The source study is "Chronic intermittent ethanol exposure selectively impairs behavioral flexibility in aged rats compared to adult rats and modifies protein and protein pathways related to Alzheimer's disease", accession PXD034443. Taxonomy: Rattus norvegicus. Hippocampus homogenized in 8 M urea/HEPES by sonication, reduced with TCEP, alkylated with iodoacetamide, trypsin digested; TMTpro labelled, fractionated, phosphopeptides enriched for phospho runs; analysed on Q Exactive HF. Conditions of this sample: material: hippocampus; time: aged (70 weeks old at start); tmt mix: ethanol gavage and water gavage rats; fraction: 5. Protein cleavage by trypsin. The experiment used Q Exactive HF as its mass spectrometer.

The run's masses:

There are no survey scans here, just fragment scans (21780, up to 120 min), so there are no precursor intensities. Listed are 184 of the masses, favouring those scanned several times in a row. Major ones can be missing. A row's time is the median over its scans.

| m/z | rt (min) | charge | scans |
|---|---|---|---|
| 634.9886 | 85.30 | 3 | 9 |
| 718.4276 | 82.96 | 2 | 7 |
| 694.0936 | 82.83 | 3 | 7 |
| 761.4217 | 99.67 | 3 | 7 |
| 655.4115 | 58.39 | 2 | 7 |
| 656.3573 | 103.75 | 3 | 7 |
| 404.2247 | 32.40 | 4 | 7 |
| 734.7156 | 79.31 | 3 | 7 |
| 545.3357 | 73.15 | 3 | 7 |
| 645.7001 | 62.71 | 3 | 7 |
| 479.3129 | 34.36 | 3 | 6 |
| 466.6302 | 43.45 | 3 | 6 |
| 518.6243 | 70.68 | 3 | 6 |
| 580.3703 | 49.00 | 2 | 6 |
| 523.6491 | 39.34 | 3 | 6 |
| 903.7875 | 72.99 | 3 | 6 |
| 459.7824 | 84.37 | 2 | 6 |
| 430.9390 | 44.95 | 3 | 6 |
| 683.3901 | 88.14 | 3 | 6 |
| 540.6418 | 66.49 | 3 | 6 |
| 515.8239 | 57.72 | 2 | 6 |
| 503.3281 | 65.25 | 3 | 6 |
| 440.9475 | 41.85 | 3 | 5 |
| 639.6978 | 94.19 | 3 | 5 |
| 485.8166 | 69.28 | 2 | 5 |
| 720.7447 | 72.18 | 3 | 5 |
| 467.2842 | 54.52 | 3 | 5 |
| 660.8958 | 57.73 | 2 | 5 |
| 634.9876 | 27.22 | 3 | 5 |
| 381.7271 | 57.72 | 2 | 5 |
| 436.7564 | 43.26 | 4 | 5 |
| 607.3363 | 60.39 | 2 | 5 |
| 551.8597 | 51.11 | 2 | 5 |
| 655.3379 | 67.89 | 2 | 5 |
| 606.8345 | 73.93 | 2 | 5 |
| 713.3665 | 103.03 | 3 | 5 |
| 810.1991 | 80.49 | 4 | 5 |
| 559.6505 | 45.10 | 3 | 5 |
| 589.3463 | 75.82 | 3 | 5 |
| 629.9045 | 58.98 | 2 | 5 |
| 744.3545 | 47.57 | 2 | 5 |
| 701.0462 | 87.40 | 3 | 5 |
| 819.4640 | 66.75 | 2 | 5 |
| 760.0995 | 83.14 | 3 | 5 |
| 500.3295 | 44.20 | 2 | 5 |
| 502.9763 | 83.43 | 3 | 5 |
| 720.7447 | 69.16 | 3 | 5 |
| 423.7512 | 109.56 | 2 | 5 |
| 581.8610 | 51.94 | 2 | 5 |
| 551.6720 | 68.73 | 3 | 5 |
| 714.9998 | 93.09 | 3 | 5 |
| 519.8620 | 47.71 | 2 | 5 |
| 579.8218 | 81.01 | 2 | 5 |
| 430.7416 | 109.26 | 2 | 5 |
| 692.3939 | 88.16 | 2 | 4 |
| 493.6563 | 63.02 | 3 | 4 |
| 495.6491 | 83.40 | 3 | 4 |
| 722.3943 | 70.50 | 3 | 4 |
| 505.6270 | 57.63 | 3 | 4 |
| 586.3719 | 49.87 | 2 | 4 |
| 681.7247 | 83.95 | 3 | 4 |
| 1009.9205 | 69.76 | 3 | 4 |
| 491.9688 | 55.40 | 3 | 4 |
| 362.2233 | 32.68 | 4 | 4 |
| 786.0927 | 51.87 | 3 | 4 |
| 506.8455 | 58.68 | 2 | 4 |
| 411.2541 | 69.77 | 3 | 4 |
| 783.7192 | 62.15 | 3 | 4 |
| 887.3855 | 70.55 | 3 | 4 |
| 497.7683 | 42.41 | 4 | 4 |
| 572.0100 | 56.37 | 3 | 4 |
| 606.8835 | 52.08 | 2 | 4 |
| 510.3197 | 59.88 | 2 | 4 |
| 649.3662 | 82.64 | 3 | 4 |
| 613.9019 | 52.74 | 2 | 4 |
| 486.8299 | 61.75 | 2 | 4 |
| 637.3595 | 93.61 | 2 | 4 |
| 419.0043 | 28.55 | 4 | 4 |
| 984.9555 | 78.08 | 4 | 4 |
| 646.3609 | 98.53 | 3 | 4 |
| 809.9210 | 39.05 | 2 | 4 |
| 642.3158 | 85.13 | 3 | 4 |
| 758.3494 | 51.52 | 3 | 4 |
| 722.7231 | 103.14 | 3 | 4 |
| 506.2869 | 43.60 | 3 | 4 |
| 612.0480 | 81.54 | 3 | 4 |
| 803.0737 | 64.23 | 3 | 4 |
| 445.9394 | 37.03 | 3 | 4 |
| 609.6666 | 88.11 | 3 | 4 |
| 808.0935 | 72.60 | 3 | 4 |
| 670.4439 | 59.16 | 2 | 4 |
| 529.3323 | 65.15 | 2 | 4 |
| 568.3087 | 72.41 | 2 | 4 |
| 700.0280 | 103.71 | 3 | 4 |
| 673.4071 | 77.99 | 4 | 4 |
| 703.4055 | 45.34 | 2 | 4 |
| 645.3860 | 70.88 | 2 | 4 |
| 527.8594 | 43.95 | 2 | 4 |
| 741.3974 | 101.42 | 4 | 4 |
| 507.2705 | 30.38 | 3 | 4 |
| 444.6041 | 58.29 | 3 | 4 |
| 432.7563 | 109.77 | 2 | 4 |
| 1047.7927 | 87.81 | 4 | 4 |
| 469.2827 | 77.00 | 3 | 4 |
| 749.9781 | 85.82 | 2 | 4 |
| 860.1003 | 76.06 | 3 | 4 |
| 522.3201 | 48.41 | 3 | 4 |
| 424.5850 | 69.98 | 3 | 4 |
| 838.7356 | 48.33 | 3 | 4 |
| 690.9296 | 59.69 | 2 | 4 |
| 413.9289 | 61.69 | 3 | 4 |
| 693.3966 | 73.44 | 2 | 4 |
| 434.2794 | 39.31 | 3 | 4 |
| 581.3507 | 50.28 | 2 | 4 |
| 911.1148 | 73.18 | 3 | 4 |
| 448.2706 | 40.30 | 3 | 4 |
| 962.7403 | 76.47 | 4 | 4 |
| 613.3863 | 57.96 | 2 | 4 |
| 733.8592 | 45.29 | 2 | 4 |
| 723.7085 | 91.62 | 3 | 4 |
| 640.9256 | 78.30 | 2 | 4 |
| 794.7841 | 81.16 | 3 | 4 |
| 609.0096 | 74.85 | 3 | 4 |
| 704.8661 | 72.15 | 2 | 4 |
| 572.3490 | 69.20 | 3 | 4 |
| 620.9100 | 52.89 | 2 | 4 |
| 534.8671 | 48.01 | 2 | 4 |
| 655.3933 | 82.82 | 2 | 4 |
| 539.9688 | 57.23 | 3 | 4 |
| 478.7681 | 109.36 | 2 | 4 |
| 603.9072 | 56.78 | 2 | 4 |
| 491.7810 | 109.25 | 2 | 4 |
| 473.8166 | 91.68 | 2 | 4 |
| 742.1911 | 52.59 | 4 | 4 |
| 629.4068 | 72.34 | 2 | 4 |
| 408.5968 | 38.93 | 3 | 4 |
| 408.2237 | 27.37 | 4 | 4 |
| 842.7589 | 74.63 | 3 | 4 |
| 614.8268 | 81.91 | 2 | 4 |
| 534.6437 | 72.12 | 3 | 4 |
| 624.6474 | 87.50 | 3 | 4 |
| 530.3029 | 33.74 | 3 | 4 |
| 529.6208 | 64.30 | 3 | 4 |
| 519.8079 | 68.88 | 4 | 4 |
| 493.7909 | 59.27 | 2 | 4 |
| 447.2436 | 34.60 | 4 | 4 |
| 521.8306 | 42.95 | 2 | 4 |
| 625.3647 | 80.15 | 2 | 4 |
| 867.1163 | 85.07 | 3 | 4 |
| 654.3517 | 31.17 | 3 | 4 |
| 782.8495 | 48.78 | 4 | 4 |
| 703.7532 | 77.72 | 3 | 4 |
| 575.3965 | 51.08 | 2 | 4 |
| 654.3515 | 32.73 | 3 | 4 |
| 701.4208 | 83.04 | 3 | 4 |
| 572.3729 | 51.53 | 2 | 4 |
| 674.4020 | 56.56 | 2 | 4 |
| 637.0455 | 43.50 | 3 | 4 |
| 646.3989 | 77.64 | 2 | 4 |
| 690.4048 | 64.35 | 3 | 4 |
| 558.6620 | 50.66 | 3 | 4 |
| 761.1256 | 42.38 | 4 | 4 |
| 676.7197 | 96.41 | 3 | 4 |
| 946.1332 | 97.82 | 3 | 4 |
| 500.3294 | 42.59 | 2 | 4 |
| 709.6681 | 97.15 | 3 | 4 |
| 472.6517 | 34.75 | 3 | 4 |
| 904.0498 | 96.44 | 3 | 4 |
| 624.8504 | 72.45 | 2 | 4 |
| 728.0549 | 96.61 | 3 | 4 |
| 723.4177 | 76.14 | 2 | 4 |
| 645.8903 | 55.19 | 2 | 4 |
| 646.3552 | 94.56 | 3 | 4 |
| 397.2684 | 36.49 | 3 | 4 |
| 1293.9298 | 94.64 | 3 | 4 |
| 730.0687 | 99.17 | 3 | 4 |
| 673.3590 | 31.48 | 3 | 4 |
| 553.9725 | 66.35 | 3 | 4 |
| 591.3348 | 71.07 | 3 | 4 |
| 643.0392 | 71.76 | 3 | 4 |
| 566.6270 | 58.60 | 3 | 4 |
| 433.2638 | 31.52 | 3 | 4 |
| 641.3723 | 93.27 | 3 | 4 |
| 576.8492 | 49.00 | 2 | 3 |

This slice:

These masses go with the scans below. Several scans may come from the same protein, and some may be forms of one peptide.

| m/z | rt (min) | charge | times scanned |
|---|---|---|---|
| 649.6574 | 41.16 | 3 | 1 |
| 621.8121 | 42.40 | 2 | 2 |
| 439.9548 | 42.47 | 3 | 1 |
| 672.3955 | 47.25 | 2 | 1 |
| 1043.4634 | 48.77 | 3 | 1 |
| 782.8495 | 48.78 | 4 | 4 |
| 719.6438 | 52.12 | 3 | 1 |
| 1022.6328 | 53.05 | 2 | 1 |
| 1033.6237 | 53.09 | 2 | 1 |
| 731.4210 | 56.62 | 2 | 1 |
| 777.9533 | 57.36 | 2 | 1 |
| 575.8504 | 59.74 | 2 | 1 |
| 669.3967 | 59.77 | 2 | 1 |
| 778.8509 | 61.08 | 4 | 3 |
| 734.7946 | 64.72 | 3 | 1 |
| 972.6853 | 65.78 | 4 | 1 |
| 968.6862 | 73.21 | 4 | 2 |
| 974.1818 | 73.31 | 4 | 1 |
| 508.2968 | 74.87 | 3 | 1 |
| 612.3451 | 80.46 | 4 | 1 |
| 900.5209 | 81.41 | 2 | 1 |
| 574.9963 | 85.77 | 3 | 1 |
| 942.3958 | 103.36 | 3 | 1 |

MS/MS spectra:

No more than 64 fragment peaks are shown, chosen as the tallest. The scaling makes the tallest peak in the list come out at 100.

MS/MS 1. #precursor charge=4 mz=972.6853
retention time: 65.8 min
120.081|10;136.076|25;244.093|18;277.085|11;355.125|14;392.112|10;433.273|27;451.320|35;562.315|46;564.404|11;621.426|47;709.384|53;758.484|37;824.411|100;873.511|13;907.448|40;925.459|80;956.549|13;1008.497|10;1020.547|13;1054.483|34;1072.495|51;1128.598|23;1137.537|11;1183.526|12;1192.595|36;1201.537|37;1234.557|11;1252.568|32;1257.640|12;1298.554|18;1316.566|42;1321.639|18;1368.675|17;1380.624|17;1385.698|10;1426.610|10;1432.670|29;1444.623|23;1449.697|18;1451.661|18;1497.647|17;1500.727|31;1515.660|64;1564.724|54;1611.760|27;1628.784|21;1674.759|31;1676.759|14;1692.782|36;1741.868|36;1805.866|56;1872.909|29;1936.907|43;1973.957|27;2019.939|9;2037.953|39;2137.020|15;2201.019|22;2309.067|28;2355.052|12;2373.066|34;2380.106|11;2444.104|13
Hits:
1. [TMTpro]-QEFDTM[Oxidation]EDQAGDYTMLQDQEGDM[Oxidation]DHGLK[TMTpro] (99%)
Peak assignments: 120.081 (imm F) | 136.076 (imm Y) | 244.093 (internal-DQ) | 277.085 (internal-M[Oxidation]E) | 392.112 (internal-M[Oxidation]ED) | 433.273 (b1) | 451.320 (y1) | 562.315 (b2) | 564.404 (y2) | 621.426 (y3) | 709.384 (b3) | 758.484 (y4) | 824.411 (b4) | 873.511 (y5) | 907.448 (b5-H2O) | 925.459 (b5) | 956.549 (y6-CH4SO) | 1008.497 (b6-CH4SO) | 1020.547 (y6) | 1054.483 (b6-H2O) | 1072.495 (b6) | 1128.598 (y8-CH4SO) | 1137.537 (b7-CH4SO) | 1183.526 (b7-H2O) | 1192.595 (y8) | 1201.537 (b7) | 1252.568 (b8-CH4SO) | 1257.640 (y9-CH4SO) | 1298.554 (b8-H2O) | 1316.566 (b8) | 1321.639 (y9) | 1380.624 (b9-CH4SO) | 1385.698 (y10-CH4SO) | 1426.610 (b9-H2O) | 1432.670 (y10-NH3) | 1444.623 (b9) | 1449.697 (y10) | 1451.661 (b10-CH4SO) | 1497.647 (b10-H2O) | 1500.727 (y11-CH4SO) | 1515.660 (b10) | 1564.724 (y11) | 1628.784 (y12-CH4SO) | 1674.759 (y12-H2O) | 1692.782 (y12) | 1741.868 (y13-CH4SO) | 1805.866 (y13) | 1872.909 (y14-CH4SO) | 1936.907 (y14) | 1973.957 (y15-CH4SO) | 2019.939 (y15-H2O) | 2037.953 (y15) | 2137.020 (y16-CH4SO) | 2201.019 (y16) | 2309.067 (y18-CH4SO) | 2355.052 (y18-H2O) | 2373.066 (y18) | 2380.106 (y19-CH4SO) | 2444.104 (y19)

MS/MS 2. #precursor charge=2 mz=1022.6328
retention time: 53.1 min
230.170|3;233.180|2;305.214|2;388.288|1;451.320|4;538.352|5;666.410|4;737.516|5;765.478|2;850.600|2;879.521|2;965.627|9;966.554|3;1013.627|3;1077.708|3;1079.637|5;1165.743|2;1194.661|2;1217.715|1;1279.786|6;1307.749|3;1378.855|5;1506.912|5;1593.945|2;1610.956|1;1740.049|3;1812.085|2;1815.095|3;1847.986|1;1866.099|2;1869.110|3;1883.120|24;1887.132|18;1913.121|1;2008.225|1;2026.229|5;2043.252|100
Hits:
1. [TMTpro]-K[TMTpro]LDLSNVQSK[TMTpro] (99%)
Peak assignments: 305.214 (intact tag) | 451.320 (y1) | 538.352 (y2) | 666.410 (y3) | 737.516 (b1) | 765.478 (y4) | 850.600 (b2) | 879.521 (y5) | 965.627 (b3) | 966.554 (y6) | 1013.627 (precursor-H2O++) | 1079.637 (y7) | 1165.743 (b5) | 1194.661 (y8) | 1279.786 (b6) | 1307.749 (y9) | 1378.855 (b7) | 1506.912 (b8) | 1593.945 (b9)

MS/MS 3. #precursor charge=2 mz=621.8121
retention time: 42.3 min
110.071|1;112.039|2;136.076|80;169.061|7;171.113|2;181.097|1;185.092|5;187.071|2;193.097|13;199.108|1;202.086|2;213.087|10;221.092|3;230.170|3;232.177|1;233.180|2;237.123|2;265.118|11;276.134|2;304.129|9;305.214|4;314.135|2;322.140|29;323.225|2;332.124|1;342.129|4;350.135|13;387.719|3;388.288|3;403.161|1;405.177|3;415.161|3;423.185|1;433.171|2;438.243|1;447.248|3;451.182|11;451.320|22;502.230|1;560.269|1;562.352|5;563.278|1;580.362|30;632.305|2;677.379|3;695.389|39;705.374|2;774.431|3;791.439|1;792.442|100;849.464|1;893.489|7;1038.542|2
Hits:
1. [Acetyl]-SGYTPDEK[TMTpro] (99%)
Peak assignments: 136.076 (imm Y) | 169.061 (b2-H2O) | 171.113 (internal-TP-CO) | 181.097 (internal-TP-H2O) | 185.092 (internal-PD-CO) | 187.071 (b2) | 193.097 (internal-GY-CO) | 199.108 (internal-TP) | 213.087 (internal-PD) | 221.092 (internal-GY) | 237.123 (internal-YT-CO) | 265.118 (internal-YT) | 305.214 (intact tag) | 314.135 (internal-TPD) | 322.140 (a3) | 332.124 (b3-H2O) | 342.129 (internal-PDE) | 350.135 (b3) | 387.719 (y4-H2O++) | 423.185 (a4) | 433.171 (b4-H2O) | 438.243 (y5-H2O++) | 447.248 (y5++) | 451.182 (b4) | 451.320 (y1) | 562.352 (y2-H2O) | 580.362 (y2) | 677.379 (y3-H2O) | 695.389 (y3) | 774.431 (y4-H2O) | 792.442 (y4) | 893.489 (y5) | 1038.542 (y6-H2O)

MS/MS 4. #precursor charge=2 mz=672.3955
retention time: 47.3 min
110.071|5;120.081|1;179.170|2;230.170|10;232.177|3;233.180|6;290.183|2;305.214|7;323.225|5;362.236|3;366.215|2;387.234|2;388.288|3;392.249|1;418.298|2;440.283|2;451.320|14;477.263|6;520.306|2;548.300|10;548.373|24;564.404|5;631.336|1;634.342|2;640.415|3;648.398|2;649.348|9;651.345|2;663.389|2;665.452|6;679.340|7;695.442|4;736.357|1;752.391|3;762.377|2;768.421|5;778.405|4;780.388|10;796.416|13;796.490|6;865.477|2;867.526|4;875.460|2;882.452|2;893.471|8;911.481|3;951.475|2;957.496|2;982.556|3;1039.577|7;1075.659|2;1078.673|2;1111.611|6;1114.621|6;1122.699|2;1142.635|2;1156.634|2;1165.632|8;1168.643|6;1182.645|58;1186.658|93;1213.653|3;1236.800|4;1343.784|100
Hits:
1. [TMTpro]-GGEMTLK[TMTpro] (98%)
Peak assignments: 305.214 (intact tag) | 362.236 (b1) | 451.320 (y1) | 520.306 (a3) | 548.300 (b3) | 564.404 (y2) | 651.345 (a4) | 663.389 (precursor-H2O++) | 665.452 (y3) | 679.340 (b4) | 752.391 (a5) | 762.377 (b5-H2O) | 780.388 (b5) | 796.490 (y4) | 865.477 (a6) | 875.460 (b6-H2O) | 893.471 (b6) | 982.556 (y6) | 1343.784 (precursor)

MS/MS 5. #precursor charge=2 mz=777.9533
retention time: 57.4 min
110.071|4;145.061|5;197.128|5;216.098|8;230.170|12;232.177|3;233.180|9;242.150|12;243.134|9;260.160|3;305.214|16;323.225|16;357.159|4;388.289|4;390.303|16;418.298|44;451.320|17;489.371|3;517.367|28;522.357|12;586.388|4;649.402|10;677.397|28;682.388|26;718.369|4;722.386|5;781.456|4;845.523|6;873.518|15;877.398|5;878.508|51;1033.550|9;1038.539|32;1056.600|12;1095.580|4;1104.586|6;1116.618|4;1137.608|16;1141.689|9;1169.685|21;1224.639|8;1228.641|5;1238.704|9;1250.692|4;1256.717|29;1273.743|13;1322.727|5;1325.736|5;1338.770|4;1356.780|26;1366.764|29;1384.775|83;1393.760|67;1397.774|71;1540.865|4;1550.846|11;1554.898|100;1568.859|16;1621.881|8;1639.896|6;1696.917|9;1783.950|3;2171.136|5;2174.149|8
Hits:
1. [TMTpro]-LVC[Carbamidomethyl]PVC[Carbamidomethyl]AK[TMTpro] (99%)
Peak assignments: 305.214 (intact tag) | 357.159 (internal-VC[Carbamidomethyl]P) | 390.303 (a1) | 418.298 (b1) | 451.320 (y1) | 489.371 (a2) | 517.367 (b2) | 522.357 (y2) | 649.402 (a3) | 677.397 (b3) | 682.388 (y3) | 781.456 (y4) | 845.523 (a5) | 873.518 (b5) | 878.508 (y5) | 1033.550 (b6) | 1038.539 (y6) | 1104.586 (b7) | 1137.608 (y7) | 1554.898 (precursor)

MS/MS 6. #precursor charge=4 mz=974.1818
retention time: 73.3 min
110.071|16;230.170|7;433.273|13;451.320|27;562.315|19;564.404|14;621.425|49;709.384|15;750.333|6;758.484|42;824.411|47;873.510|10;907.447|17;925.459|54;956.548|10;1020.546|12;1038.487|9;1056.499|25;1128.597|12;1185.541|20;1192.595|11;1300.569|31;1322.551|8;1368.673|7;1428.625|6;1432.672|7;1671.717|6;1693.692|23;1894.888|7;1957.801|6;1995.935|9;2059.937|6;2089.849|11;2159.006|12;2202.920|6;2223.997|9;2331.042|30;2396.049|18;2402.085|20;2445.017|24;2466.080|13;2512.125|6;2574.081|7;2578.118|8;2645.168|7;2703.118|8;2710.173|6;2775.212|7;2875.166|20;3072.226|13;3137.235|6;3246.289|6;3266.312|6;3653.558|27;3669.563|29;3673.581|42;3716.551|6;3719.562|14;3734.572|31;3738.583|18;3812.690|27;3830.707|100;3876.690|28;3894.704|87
Compared with scan 1, this peptide measures about 5.99 Da heavier. Recurring here: scan 1's b5, y1, y2, y3, y4, y5, y6 and y8.
Hits:
1. [TMTpro]-QEFDTMEDQAGDYTMLQDQEGDM[Oxidation]DHGLK[TMTpro] with a sodium ion in place of a proton (+21.982 Da) (unlocalised) (90%)
Peak assignments: 110.071 (imm H) | 433.273 (b1) | 451.320 (y1) | 562.315 (b2) | 564.404 (y2) | 621.425 (y3) | 709.384 (b3) | 758.484 (y4) | 824.411 (b4) | 873.510 (y5) | 907.447 (b5-H2O) | 925.459 (b5) | 956.548 (y6-CH4SO) | 1020.546 (y6) | 1038.487 (b6-H2O) | 1056.499 (b6) | 1128.597 (y8-CH4SO) | 1185.541 (b7) | 1192.595 (y8) | 1300.569 (b8) | 1428.625 (b9) | 1432.672 (y10-NH3) | 1671.717 (b12) | 1894.888 (y14-CH4SO) | 1995.935 (y15-CH4SO) | 2059.937 (y15) | 2159.006 (y16-CH4SO) | 2331.042 (y18-CH4SO) | 2402.085 (y19-CH4SO) | 2445.017 (b18) | 2466.080 (y19) | 2645.168 (y21-CH4SO) | 3072.226 (b24-CH4SO) | 3266.312 (b26-CH4SO)

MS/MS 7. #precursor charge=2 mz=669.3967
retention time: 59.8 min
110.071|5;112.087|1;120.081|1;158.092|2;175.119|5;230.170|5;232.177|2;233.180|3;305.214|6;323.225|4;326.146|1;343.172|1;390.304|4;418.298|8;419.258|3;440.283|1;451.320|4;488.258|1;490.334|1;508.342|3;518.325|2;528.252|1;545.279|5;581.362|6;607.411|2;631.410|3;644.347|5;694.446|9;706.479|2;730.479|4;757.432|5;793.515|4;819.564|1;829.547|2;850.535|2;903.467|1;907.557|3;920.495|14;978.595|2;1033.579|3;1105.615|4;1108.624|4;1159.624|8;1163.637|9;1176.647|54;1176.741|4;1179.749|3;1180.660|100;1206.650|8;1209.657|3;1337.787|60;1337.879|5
Hits:
1. [TMTpro]-LYLVGGAQGR (99%)
Peak assignments: 112.087 (imm R-NH3) | 158.092 (y1-NH3) | 175.119 (y1) | 305.214 (intact tag) | 343.172 (y3-NH3) | 390.304 (a1) | 418.298 (b1) | 488.258 (y5) | 528.252 (y6-NH3) | 545.279 (y6) | 581.362 (b2) | 644.347 (y7) | 694.446 (b3) | 757.432 (y8) | 793.515 (b4) | 850.535 (b5) | 903.467 (y9-NH3) | 907.557 (b6) | 920.495 (y9) | 978.595 (b7) | 1337.787 (precursor)

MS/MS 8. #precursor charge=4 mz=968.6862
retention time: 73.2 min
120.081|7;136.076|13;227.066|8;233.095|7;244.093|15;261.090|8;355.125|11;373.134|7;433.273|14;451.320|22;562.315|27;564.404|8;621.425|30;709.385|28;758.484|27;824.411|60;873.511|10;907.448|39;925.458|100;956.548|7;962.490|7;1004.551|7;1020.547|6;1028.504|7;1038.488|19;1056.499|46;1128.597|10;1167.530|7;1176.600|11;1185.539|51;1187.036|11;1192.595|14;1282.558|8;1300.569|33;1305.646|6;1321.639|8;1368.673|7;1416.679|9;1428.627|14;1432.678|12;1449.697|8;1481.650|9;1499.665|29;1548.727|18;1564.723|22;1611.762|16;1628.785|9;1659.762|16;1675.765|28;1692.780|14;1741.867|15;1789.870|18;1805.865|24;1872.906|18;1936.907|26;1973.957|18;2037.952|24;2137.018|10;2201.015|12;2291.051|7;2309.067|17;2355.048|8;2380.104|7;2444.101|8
Compared with scan 1, the neutral mass is about 16.00 Da lighter. The peaks in common include scan 1's y10, y11, y12, y13, y14, y15, y16 and y19. Shifted by that mass: scan 1's b6 to 1056.499, b7 to 1185.539, b8 to 1300.569, b9 to 1428.627, b10 to 1499.665.
Hits:
1. [TMTpro]-QEFDTMEDQAGDYTMLQDQEGDM[Oxidation]DHGLK[TMTpro] (95%)
Peak assignments: 120.081 (imm F) | 136.076 (imm Y) | 233.095 (internal-TM) | 244.093 (internal-DQ) | 261.090 (internal-ME) | 355.125 (internal-EDQ-H2O) | 373.134 (internal-EDQ) | 433.273 (b1) | 451.320 (y1) | 562.315 (b2) | 564.404 (y2) | 621.425 (y3) | 709.385 (b3) | 758.484 (y4) | 824.411 (b4) | 873.511 (y5) | 907.448 (b5-H2O) | 925.458 (b5) | 956.548 (y6-CH4SO) | 1020.547 (y6) | 1028.504 (a6) | 1038.488 (b6-H2O) | 1056.499 (b6) | 1128.597 (y8-CH4SO) | 1167.530 (b7-H2O) | 1185.539 (b7) | 1187.036 (y18++) | 1192.595 (y8) | 1282.558 (b8-H2O) | 1300.569 (b8) | 1321.639 (y9) | 1428.627 (b9) | 1432.678 (y10-NH3) | 1449.697 (y10) | 1481.650 (b10-H2O) | 1499.665 (b10) | 1564.723 (y11) | 1628.785 (y12-CH4SO) | 1675.765 (y12-NH3) | 1692.780 (y12) | 1741.867 (y13-CH4SO) | 1805.865 (y13) | 1872.906 (y14-CH4SO) | 1936.907 (y14) | 1973.957 (y15-CH4SO) | 2037.952 (y15) | 2137.018 (y16-CH4SO) | 2201.015 (y16) | 2309.067 (y18-CH4SO) | 2355.048 (y18-H2O) | 2380.104 (y19-CH4SO) | 2444.101 (y19)

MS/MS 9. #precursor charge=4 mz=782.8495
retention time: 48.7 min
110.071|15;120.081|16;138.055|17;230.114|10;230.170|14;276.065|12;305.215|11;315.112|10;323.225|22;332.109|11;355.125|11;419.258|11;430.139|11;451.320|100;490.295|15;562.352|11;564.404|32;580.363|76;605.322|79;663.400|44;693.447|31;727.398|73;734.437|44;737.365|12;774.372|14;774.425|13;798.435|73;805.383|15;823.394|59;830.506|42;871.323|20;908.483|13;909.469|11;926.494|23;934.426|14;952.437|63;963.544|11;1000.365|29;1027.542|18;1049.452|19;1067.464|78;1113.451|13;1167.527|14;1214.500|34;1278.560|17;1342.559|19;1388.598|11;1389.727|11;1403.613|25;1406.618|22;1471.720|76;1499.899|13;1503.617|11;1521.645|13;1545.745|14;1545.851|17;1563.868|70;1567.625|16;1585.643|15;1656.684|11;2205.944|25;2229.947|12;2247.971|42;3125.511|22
Hits:
1. [TMTpro]-NADMSEDM[Oxidation]QQDAVDC[Carbamidomethyl]ATQAM[Oxidation]EK[TMTpro] (99%)
Peak assignments: 230.114 (internal-TQ) | 276.065 (internal-DC[Carbamidomethyl]) | 305.215 (intact tag) | 332.109 (internal-SED) | 419.258 (b1) | 451.320 (y1) | 490.295 (b2) | 562.352 (y2-H2O) | 580.363 (y2) | 605.322 (b3) | 663.400 (y3-CH4SO) | 727.398 (y3) | 734.437 (y4-CH4SO) | 798.435 (y4) | 805.383 (b5-H2O) | 823.394 (b5) | 908.483 (y5-H2O) | 909.469 (y5-NH3) | 926.494 (y5) | 934.426 (b6-H2O) | 952.437 (b6) | 963.544 (y6-CH4SO) | 1027.542 (y6) | 1049.452 (b7-H2O) | 1067.464 (b7) | 1214.500 (b8) | 1278.560 (b9-CH4SO) | 1342.559 (b9) | 1406.618 (b10-CH4SO) | 1521.645 (b11-CH4SO) | 1567.625 (b11-H2O) | 1585.643 (b11) | 1656.684 (b12)

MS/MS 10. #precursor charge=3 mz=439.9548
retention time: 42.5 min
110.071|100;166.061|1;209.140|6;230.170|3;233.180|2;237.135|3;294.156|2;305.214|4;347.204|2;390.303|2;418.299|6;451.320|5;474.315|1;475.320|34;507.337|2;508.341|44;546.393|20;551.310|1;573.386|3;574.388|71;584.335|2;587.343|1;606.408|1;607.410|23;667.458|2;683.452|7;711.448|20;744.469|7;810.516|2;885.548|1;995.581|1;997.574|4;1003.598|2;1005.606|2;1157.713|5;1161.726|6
Hits:
1. [TMTpro]-LGVHVGK[TMTpro] (99%)
Peak assignments: 110.071 (imm H) | 209.140 (internal-VH-CO) | 237.135 (internal-VH) | 294.156 (internal-GVH) | 305.214 (intact tag) | 390.303 (a1) | 418.299 (b1) | 451.320 (y1) | 475.320 (b2) | 508.341 (y2) | 546.393 (a3) | 574.388 (b3) | 607.410 (y3) | 683.452 (a4) | 711.448 (b4) | 744.469 (y4) | 810.516 (b5)

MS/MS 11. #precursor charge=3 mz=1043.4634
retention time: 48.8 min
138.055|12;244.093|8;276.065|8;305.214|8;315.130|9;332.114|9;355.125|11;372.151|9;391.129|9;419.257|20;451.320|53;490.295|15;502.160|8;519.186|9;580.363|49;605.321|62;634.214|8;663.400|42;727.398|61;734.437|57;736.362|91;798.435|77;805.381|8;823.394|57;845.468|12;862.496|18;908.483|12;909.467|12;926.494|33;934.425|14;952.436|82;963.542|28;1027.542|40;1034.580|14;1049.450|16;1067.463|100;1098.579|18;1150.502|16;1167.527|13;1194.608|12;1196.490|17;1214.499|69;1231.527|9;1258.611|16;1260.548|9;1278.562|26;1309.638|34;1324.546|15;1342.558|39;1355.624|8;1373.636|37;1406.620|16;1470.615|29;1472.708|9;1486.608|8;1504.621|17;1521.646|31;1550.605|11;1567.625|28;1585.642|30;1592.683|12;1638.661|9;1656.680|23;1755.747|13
Same neutral mass as scan 9, at another charge and at about the same time. Recurring here: scan 9's b11, b12, y1, y2, y3, y4, y5 and y6.
Hits:
1. [TMTpro]-NADMSEDM[Oxidation]QQDAVDC[Carbamidomethyl]ATQAM[Oxidation]EK[TMTpro] (99%)
Peak assignments: 244.093 (internal-QD) | 276.065 (internal-DC[Carbamidomethyl]) | 305.214 (intact tag) | 315.130 (internal-QDA) | 372.151 (internal-QQD) | 391.129 (internal-DM[Oxidation]Q) | 419.257 (b1) | 451.320 (y1) | 490.295 (b2) | 519.186 (internal-DM[Oxidation]QQ) | 580.363 (y2) | 605.321 (b3) | 663.400 (y3-CH4SO) | 727.398 (y3) | 734.437 (y4-CH4SO) | 736.362 (b4) | 798.435 (y4) | 805.381 (b5-H2O) | 823.394 (b5) | 862.496 (y5-CH4SO) | 908.483 (y5-H2O) | 909.467 (y5-NH3) | 926.494 (y5) | 934.425 (b6-H2O) | 952.436 (b6) | 963.542 (y6-CH4SO) | 1027.542 (y6) | 1034.580 (y7-CH4SO) | 1049.450 (b7-H2O) | 1067.463 (b7) | 1098.579 (y7) | 1150.502 (b8-CH4SO) | 1194.608 (y8-CH4SO) | 1196.490 (b8-H2O) | 1214.499 (b8) | 1258.611 (y8) | 1278.562 (b9-CH4SO) | 1309.638 (y9-CH4SO) | 1324.546 (b9-H2O) | 1342.558 (b9) | 1355.624 (y9-H2O) | 1373.636 (y9) | 1406.620 (b10-CH4SO) | 1470.615 (b10) | 1472.708 (y10) | 1521.646 (b11-CH4SO) | 1567.625 (b11-H2O) | 1585.642 (b11) | 1592.683 (b12-CH4SO) | 1638.661 (b12-H2O) | 1656.680 (b12) | 1755.747 (b13)

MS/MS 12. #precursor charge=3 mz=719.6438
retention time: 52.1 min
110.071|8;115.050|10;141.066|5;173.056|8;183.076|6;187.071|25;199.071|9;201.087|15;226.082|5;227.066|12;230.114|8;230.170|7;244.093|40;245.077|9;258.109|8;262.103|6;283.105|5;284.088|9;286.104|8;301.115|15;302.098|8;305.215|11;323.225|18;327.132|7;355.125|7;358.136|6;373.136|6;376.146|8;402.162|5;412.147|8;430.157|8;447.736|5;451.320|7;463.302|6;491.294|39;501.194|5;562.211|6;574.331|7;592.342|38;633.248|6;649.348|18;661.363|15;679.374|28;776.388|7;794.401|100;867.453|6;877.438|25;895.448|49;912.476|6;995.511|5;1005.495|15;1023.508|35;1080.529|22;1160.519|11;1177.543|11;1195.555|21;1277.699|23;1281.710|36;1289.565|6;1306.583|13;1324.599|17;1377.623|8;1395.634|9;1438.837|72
Hits:
1. [TMTpro]-WTSDTQGDEAEAGEGGEN (99%)
Peak assignments: 115.050 (y1-H2O) | 173.056 (internal-GD) | 183.076 (internal-EA-H2O) | 187.071 (internal-GE) | 201.087 (internal-EA) | 230.114 (internal-TQ) | 244.093 (y2-H2O) | 245.077 (y2-NH3) | 258.109 (internal-EAG) | 262.103 (y2) | 301.115 (y3-H2O) | 302.098 (y3-NH3) | 305.215 (intact tag) | 358.136 (y4-H2O) | 373.136 (internal-GDEA) | 376.146 (y4) | 402.162 (internal-DTQG) | 430.157 (internal-QGDE) | 463.302 (a1) | 491.294 (b1) | 562.211 (y6) | 574.331 (b2-H2O) | 592.342 (b2) | 633.248 (y7) | 661.363 (b3-H2O) | 679.374 (b3) | 776.388 (b4-H2O) | 794.401 (b4) | 867.453 (a5) | 877.438 (b5-H2O) | 895.448 (b5) | 995.511 (a6) | 1005.495 (b6-H2O) | 1023.508 (b6) | 1080.529 (b7) | 1177.543 (b8-H2O) | 1195.555 (b8) | 1306.583 (b9-H2O) | 1324.599 (b9) | 1377.623 (b10-H2O) | 1395.634 (b10)

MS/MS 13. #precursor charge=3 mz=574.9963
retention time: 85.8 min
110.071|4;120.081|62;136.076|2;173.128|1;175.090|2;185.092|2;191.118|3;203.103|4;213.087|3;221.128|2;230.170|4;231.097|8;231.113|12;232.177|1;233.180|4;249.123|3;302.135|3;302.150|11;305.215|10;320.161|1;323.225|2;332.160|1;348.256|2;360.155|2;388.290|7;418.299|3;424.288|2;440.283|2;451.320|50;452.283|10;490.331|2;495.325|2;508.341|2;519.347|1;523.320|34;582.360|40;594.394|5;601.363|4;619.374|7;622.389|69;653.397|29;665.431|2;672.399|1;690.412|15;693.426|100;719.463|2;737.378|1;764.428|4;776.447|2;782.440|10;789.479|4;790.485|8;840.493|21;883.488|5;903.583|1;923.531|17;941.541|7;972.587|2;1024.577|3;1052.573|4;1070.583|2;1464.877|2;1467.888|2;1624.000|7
Hits:
1. [TMTpro]-FAVAFTEAMK[TMTpro] (99%)
Peak assignments: 120.081 (imm F) | 203.103 (internal-TE-CO) | 213.087 (internal-TE-H2O) | 221.128 (internal-FT-CO) | 231.097 (internal-TE) | 231.113 (internal-FT-H2O) | 249.123 (internal-FT) | 302.135 (internal-TEA) | 302.150 (internal-AFT-H2O) | 305.215 (intact tag) | 320.161 (internal-AFT) | 424.288 (a1) | 451.320 (y1) | 452.283 (b1) | 495.325 (a2) | 523.320 (b2) | 582.360 (y2) | 594.394 (a3) | 622.389 (b3) | 653.397 (y3) | 665.431 (a4) | 693.426 (b4) | 764.428 (y4-H2O) | 782.440 (y4) | 840.493 (b5) | 883.488 (y5) | 923.531 (b6-H2O) | 941.541 (b6) | 1052.573 (b7-H2O) | 1070.583 (b7)

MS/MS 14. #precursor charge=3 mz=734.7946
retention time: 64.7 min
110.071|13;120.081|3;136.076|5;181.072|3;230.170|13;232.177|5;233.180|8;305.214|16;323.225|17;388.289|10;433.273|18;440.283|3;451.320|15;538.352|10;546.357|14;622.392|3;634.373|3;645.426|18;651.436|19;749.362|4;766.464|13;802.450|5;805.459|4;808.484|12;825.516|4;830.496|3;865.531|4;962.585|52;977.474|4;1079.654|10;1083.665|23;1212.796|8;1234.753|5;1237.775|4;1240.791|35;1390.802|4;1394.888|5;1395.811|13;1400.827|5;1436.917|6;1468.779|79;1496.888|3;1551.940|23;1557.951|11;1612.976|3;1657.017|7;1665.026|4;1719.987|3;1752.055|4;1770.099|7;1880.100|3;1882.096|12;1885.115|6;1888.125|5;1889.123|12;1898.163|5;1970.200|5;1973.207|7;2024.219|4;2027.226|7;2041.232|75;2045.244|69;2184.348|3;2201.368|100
Hits:
1. [TMTpro]-QIVYK[TMTpro]PVDLSK[TMTpro] (99%)
Peak assignments: 136.076 (imm Y) | 305.214 (intact tag) | 433.273 (b1) | 451.320 (y1) | 538.352 (y2) | 546.357 (b2) | 645.426 (b3) | 651.436 (y3) | 766.464 (y4) | 808.484 (b4) | 865.531 (y5) | 962.585 (y6) | 1212.796 (a5) | 1240.791 (b5) | 1394.888 (y7) | 1436.917 (b7) | 1551.940 (b8) | 1557.951 (y8) | 1657.017 (y9) | 1665.026 (b9) | 1752.055 (b10) | 1770.099 (y10)

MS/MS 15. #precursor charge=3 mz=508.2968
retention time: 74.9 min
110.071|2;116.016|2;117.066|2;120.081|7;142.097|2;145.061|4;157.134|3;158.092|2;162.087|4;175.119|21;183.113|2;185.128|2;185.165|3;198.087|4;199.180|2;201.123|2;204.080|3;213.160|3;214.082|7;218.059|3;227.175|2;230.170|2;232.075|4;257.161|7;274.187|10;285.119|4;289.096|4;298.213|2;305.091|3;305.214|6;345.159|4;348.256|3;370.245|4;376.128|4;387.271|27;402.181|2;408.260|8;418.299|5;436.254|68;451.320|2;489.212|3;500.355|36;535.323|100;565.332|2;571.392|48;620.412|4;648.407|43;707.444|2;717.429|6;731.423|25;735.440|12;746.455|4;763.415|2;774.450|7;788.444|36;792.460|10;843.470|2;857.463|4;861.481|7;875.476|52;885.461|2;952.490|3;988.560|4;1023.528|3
Hits:
1. [TMTpro]-MVLSGC[Carbamidomethyl]AIIVR (99%)
Peak assignments: 117.066 (internal-SG-CO) | 145.061 (internal-SG) | 157.134 (internal-AI-CO) | 158.092 (y1-NH3) | 175.119 (y1) | 183.113 (internal-LS-H2O) | 185.128 (internal-AI) | 185.165 (internal-VL-CO) | 199.180 (internal-II-CO) | 201.123 (internal-LS) | 204.080 (internal-C[Carbamidomethyl]A-CO) | 213.160 (internal-VL) | 218.059 (internal-GC[Carbamidomethyl]) | 227.175 (internal-II) | 232.075 (internal-C[Carbamidomethyl]A) | 257.161 (y2-NH3) | 274.187 (y2) | 289.096 (internal-GC[Carbamidomethyl]A) | 298.213 (internal-AII) | 305.091 (internal-SGC[Carbamidomethyl]) | 305.214 (intact tag) | 345.159 (internal-C[Carbamidomethyl]AI) | 370.245 (y3-NH3) | 376.128 (internal-SGC[Carbamidomethyl]A) | 387.271 (y3) | 402.181 (internal-GC[Carbamidomethyl]AI) | 408.260 (a1) | 436.254 (b1) | 500.355 (y4) | 535.323 (b2) | 571.392 (y5) | 620.412 (a3) | 648.407 (b3) | 707.444 (a4) | 717.429 (b4-H2O) | 731.423 (y6) | 735.440 (b4) | 774.450 (b5-H2O) | 788.444 (y7) | 792.460 (b5) | 857.463 (y8-H2O) | 875.476 (y8) | 952.490 (b6) | 988.560 (y9) | 1023.528 (b7)

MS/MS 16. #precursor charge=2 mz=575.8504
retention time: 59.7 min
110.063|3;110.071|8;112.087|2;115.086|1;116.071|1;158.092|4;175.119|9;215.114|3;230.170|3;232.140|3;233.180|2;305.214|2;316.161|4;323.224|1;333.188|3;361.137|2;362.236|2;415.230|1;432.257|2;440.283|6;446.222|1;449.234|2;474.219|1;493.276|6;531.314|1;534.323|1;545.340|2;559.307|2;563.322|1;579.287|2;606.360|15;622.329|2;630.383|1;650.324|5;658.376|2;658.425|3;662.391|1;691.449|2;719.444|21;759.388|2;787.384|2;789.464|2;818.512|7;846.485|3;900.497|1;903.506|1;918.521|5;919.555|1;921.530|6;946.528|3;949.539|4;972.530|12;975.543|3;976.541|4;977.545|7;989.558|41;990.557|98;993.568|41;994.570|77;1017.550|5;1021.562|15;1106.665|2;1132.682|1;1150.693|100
Hits:
1. [TMTpro]-GMLLVTGR (99%)
Peak assignments: 112.087 (imm R-NH3) | 158.092 (y1-NH3) | 175.119 (y1) | 215.114 (y2-NH3) | 232.140 (y2) | 305.214 (intact tag) | 316.161 (y3-NH3) | 333.188 (y3) | 362.236 (b1) | 415.230 (y4-NH3) | 432.257 (y4) | 493.276 (b2) | 545.340 (y5) | 606.360 (b3) | 658.425 (y6) | 691.449 (a4) | 719.444 (b4) | 789.464 (y7) | 818.512 (b5) | 919.555 (b6) | 1150.693 (precursor)

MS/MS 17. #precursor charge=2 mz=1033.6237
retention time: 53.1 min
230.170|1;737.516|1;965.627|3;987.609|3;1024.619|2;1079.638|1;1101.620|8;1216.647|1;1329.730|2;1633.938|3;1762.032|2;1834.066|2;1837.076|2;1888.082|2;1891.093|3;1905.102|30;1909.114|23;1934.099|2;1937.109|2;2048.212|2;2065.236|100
Hits:
1. [TMTpro]-K[TMTpro]LDLSNVQSK[TMTpro] + a sodium ion in place of a proton (+21.982 Da) (site open) (40%)
Peak assignments: 737.516 (b1) | 987.609 (b3) | 1024.619 (precursor-H2O++) | 1079.638 (y7) | 1216.647 (y8) | 1329.730 (y9)

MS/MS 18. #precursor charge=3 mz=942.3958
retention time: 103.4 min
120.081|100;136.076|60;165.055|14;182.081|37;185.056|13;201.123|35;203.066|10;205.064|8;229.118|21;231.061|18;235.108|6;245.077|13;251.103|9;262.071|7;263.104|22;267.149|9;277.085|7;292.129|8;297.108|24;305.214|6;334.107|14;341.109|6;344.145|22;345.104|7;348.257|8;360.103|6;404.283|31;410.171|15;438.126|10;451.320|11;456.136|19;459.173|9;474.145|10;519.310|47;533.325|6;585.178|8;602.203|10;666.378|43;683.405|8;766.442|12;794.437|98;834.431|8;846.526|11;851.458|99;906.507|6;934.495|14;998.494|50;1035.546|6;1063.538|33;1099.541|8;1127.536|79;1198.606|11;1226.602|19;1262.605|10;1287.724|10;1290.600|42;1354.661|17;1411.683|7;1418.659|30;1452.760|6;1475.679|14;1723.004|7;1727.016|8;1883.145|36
Hits:
1. [TMTpro]-VDFQGM[Oxidation]EYQGGDDEFFDLDDY (99%)
Peak assignments: 120.081 (imm F) | 136.076 (imm Y) | 182.081 (y1) | 201.123 (internal-DL-CO) | 203.066 (internal-DD-CO) | 205.064 (internal-GM[Oxidation]) | 229.118 (internal-DL) | 231.061 (internal-DD) | 235.108 (internal-DF-CO) | 245.077 (internal-DE) | 263.104 (internal-DF) | 277.085 (internal-M[Oxidation]E) | 292.129 (internal-YQ) | 297.108 (y2) | 305.214 (intact tag) | 334.107 (internal-GM[Oxidation]E) | 344.145 (internal-DLD) | 345.104 (internal-GGDD) | 360.103 (internal-DDE) | 404.283 (b1) | 410.171 (internal-FFD) | 459.173 (internal-DLDD) | 519.310 (b2) | 666.378 (b3) | 766.442 (a4) | 794.437 (b4) | 834.431 (b5-NH3) | 851.458 (b5) | 934.495 (b6-CH4SO) | 998.494 (b6) | 1063.538 (b7-CH4SO) | 1099.541 (a7) | 1127.536 (b7) | 1226.602 (b8-CH4SO) | 1262.605 (a8) | 1290.600 (b8) | 1354.661 (b9-CH4SO) | 1411.683 (b10-CH4SO) | 1418.659 (b9) | 1475.679 (b10)

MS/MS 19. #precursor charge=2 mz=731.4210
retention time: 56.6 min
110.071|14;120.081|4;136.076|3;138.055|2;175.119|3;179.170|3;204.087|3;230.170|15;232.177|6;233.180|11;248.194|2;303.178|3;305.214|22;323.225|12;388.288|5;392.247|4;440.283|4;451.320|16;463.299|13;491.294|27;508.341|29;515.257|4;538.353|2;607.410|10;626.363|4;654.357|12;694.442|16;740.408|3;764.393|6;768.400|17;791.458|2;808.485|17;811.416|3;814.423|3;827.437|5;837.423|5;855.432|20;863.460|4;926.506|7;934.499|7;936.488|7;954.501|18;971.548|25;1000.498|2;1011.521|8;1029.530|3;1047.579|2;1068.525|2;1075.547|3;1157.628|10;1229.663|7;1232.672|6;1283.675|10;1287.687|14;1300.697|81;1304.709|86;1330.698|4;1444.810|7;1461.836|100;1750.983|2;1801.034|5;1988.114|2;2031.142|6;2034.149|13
Hits:
1. [TMTpro]-WYNSVGK[TMTpro] (99%)
Peak assignments: 136.076 (imm Y) | 305.214 (intact tag) | 451.320 (y1) | 463.299 (a1) | 491.294 (b1) | 508.341 (y2) | 607.410 (y3) | 626.363 (a2) | 654.357 (b2) | 694.442 (y4) | 740.408 (a3) | 768.400 (b3) | 791.458 (y5-NH3) | 808.485 (y5) | 827.437 (a4) | 837.423 (b4-H2O) | 855.432 (b4) | 926.506 (a5) | 936.488 (b5-H2O) | 954.501 (b5) | 971.548 (y6) | 1011.521 (b6) | 1461.836 (precursor)

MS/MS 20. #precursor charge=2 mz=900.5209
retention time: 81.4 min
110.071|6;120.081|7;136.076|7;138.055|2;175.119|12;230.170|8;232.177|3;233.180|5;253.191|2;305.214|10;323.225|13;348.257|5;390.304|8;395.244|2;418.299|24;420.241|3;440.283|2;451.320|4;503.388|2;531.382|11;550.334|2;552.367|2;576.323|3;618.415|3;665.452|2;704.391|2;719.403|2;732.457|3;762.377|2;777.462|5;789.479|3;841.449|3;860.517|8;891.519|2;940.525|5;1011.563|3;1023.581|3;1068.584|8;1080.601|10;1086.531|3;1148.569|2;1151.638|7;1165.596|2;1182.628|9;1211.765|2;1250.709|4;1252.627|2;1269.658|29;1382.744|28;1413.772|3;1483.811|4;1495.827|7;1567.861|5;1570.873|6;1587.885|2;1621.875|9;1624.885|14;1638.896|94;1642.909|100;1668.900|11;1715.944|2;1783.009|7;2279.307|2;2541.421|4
Hits:
1. [TMTpro]-LISNGAYGAVYLVR (99%)
Peak assignments: 136.076 (imm Y) | 175.119 (y1) | 305.214 (intact tag) | 390.304 (a1) | 418.299 (b1) | 503.388 (a2) | 531.382 (b2) | 550.334 (y4) | 618.415 (b3) | 732.457 (b4) | 777.462 (y7) | 789.479 (b5) | 860.517 (b6) | 891.519 (precursor-H2O++) | 940.525 (y8) | 1011.563 (y9) | 1023.581 (b7) | 1068.584 (y10) | 1080.601 (b8) | 1151.638 (b9) | 1165.596 (y11-NH3) | 1182.628 (y11) | 1250.709 (b10) | 1252.627 (y12-NH3) | 1269.658 (y12) | 1382.744 (y13) | 1413.772 (b11)

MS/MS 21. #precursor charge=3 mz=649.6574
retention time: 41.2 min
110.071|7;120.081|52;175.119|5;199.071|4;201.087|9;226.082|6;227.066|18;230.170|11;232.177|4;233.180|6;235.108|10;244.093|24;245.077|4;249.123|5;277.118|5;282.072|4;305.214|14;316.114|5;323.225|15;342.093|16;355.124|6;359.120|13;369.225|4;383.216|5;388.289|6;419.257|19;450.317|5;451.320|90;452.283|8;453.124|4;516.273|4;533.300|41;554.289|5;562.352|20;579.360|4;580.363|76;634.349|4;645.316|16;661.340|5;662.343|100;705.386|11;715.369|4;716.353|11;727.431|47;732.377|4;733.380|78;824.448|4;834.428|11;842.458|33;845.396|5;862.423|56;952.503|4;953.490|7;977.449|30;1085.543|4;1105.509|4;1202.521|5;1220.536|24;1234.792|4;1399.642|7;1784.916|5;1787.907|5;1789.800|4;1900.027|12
Hits:
1. [TMTpro]-NNEAEDQDFEK[TMTpro] (99%)
Peak assignments: 120.081 (imm F) | 201.087 (internal-EA) | 226.082 (internal-NE-H2O) | 227.066 (internal-ED-H2O) | 244.093 (internal-NE) | 245.077 (internal-ED) | 249.123 (internal-FE-CO) | 277.118 (internal-FE) | 305.214 (intact tag) | 316.114 (internal-AED) | 359.120 (internal-DQD) | 419.257 (b1) | 451.320 (y1) | 516.273 (b2-NH3) | 533.300 (b2) | 562.352 (y2-H2O) | 580.363 (y2) | 634.349 (a3) | 645.316 (b3-NH3) | 662.343 (b3) | 705.386 (a4) | 715.369 (b4-H2O) | 716.353 (b4-NH3) | 727.431 (y3) | 733.380 (b4) | 824.448 (y4-H2O) | 834.428 (a5) | 842.458 (y4) | 845.396 (b5-NH3) | 862.423 (b5) | 952.503 (y5-H2O) | 953.490 (y5-NH3) | 977.449 (b6) | 1085.543 (y6) | 1105.509 (b7) | 1202.521 (b8-H2O) | 1220.536 (b8)

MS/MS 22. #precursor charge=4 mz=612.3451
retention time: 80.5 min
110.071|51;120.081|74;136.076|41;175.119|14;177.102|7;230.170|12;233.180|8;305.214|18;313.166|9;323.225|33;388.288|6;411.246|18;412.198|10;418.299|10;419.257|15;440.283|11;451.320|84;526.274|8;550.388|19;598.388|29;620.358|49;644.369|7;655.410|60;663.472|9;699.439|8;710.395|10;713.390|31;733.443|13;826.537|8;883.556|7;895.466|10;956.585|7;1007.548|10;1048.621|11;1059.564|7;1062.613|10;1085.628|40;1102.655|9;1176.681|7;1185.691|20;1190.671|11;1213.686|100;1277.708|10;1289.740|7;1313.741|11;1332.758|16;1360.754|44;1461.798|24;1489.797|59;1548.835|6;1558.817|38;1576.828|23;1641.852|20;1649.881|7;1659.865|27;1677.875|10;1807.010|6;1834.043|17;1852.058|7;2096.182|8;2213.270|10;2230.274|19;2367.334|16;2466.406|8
Hits:
1. [TMTpro]-VRPGELEQFESTIGFK[TMTpro] picked at isotope +1 (99%)
Peak assignments: 120.081 (imm F) | 305.214 (intact tag) | 451.320 (y1) | 598.388 (y2) | 655.410 (y3) | 956.585 (b6) | 1085.628 (b7) | 1185.691 (a8) | 1213.686 (b8) | 1332.758 (a9) | 1360.754 (b9) | 1461.798 (a10) | 1489.797 (b10) | 1548.835 (a11) | 1558.817 (b11-H2O) | 1576.828 (b11) | 1649.881 (a12) | 1659.865 (b12-H2O) | 1677.875 (b12)

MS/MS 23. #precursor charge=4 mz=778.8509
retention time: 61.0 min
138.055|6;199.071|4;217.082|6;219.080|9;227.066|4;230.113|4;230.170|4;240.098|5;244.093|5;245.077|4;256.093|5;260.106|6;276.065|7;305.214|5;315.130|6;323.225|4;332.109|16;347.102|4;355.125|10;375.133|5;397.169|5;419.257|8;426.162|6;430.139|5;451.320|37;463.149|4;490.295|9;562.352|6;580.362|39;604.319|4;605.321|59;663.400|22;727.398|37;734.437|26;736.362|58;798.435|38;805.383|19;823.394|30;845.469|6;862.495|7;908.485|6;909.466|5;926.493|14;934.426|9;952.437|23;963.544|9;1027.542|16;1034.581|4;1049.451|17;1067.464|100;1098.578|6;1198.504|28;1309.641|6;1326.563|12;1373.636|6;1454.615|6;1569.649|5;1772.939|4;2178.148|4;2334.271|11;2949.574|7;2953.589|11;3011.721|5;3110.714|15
Against scan 11, this peptide measures about 15.99 Da lighter. Shared peaks include scan 11's y1, y2, y3, y4, y5, y6, y7 and y9. Shifted by that mass: that scan's b8 to 1198.504, b9 to 1326.563, b10 to 1454.615, b11 to 1569.649.
Hits:
1. [TMTpro]-NADMSEDMQQDAVDC[Carbamidomethyl]ATQAM[Oxidation]EK[TMTpro] (99%)
Peak assignments: 199.071 (internal-SE-H2O) | 217.082 (internal-SE) | 219.080 (internal-MS) | 227.066 (internal-ED-H2O) | 230.113 (internal-TQ) | 244.093 (internal-QD) | 245.077 (internal-ED) | 260.106 (internal-MQ) | 276.065 (internal-DC[Carbamidomethyl]) | 305.214 (intact tag) | 315.130 (internal-QDA) | 332.109 (internal-SED) | 347.102 (internal-DC[Carbamidomethyl]A) | 375.133 (internal-DMQ) | 419.257 (b1) | 451.320 (y1) | 463.149 (internal-DMSE) | 490.295 (b2) | 562.352 (y2-H2O) | 580.362 (y2) | 605.321 (b3) | 663.400 (y3-CH4SO) | 727.398 (y3) | 734.437 (y4-CH4SO) | 736.362 (b4) | 798.435 (y4) | 805.383 (b5-H2O) | 823.394 (b5) | 862.495 (y5-CH4SO) | 908.485 (y5-H2O) | 909.466 (y5-NH3) | 926.493 (y5) | 934.426 (b6-H2O) | 952.437 (b6) | 963.544 (y6-CH4SO) | 1027.542 (y6) | 1034.581 (y7-CH4SO) | 1049.451 (b7-H2O) | 1067.464 (b7) | 1098.578 (y7) | 1198.504 (b8) | 1309.641 (y9-CH4SO) | 1326.563 (b9) | 1373.636 (y9) | 1454.615 (b10) | 1569.649 (b11)

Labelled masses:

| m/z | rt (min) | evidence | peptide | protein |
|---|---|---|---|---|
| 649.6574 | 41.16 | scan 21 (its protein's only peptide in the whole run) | [TMTpro]-NNEAEDQDFEK[TMTpro] | Eloa (rests on one peptide) |
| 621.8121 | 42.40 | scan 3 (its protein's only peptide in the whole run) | [Acetyl]-SGYTPDEK[TMTpro] | Ndufb6 (rests on one peptide) |
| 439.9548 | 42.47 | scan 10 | [TMTpro]-LGVHVGK[TMTpro] | Plxna1 |
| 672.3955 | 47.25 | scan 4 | [TMTpro]-GGEMTLK[TMTpro] | Ndrg2 |
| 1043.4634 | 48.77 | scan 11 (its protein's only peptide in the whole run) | [TMTpro]-NADMSEDM[Oxidation]QQDAVDC[Carbamidomethyl]ATQAM[Oxidation]EK[TMTpro] | Dynll2 (rests on one peptide) |
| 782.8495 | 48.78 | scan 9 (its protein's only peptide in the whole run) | [TMTpro]-NADMSEDM[Oxidation]QQDAVDC[Carbamidomethyl]ATQAM[Oxidation]EK[TMTpro] | Dynll2 (rests on one peptide) |
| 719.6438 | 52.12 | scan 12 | [TMTpro]-WTSDTQGDEAEAGEGGEN | Ywhaz |
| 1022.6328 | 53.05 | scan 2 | [TMTpro]-K[TMTpro]LDLSNVQSK[TMTpro] | Mapt |
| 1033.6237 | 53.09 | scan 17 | [TMTpro]-K[TMTpro]LDLSNVQSK[TMTpro] with a sodium ion in place of a proton (+21.982 Da) (unlocalised) (only a guess) | Mapt, if the peptide is right |
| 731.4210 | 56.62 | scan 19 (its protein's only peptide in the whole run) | [TMTpro]-WYNSVGK[TMTpro] | Mfap3l (rests on one peptide) |
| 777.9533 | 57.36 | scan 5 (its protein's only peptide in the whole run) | [TMTpro]-LVC[Carbamidomethyl]PVC[Carbamidomethyl]AK[TMTpro] | Usp19 (rests on one peptide) |
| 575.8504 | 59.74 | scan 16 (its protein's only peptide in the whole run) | [TMTpro]-GMLLVTGR | Agl (rests on one peptide) |
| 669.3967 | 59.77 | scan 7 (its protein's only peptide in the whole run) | [TMTpro]-LYLVGGAQGR | Efnb3 (rests on one peptide) |
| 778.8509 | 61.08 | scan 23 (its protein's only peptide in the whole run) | [TMTpro]-NADMSEDMQQDAVDC[Carbamidomethyl]ATQAM[Oxidation]EK[TMTpro] | Dynll2 (rests on one peptide) |
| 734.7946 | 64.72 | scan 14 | [TMTpro]-QIVYK[TMTpro]PVDLSK[TMTpro] | a variant or close relative of Mapt |
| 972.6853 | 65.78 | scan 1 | [TMTpro]-QEFDTM[Oxidation]EDQAGDYTMLQDQEGDM[Oxidation]DHGLK[TMTpro] | Mapt |
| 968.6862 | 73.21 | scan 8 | [TMTpro]-QEFDTMEDQAGDYTMLQDQEGDM[Oxidation]DHGLK[TMTpro] | Mapt |
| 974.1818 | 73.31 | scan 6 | [TMTpro]-QEFDTMEDQAGDYTMLQDQEGDM[Oxidation]DHGLK[TMTpro] with a sodium ion in place of a proton (+21.982 Da) (unlocalised) | Mapt |
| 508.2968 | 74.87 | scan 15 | [TMTpro]-MVLSGC[Carbamidomethyl]AIIVR | Snd1 |
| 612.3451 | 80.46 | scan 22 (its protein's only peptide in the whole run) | [TMTpro]-VRPGELEQFESTIGFK[TMTpro] picked at isotope +1 | Epb41l2 (rests on one peptide) |
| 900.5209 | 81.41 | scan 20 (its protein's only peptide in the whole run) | [TMTpro]-LISNGAYGAVYLVR | Mast3 (rests on one peptide) |
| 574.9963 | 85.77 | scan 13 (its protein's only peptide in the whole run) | [TMTpro]-FAVAFTEAMK[TMTpro] | Glt1d1 (rests on one peptide) |
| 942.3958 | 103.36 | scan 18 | [TMTpro]-VDFQGM[Oxidation]EYQGGDDEFFDLDDY | Etf1 |

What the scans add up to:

- Scans 1, 2, 6, 8 and 14: 3 peptides of Microtubule-associated protein tau (Mapt, P19332) or of its close relatives. Scan 17 may belong here too.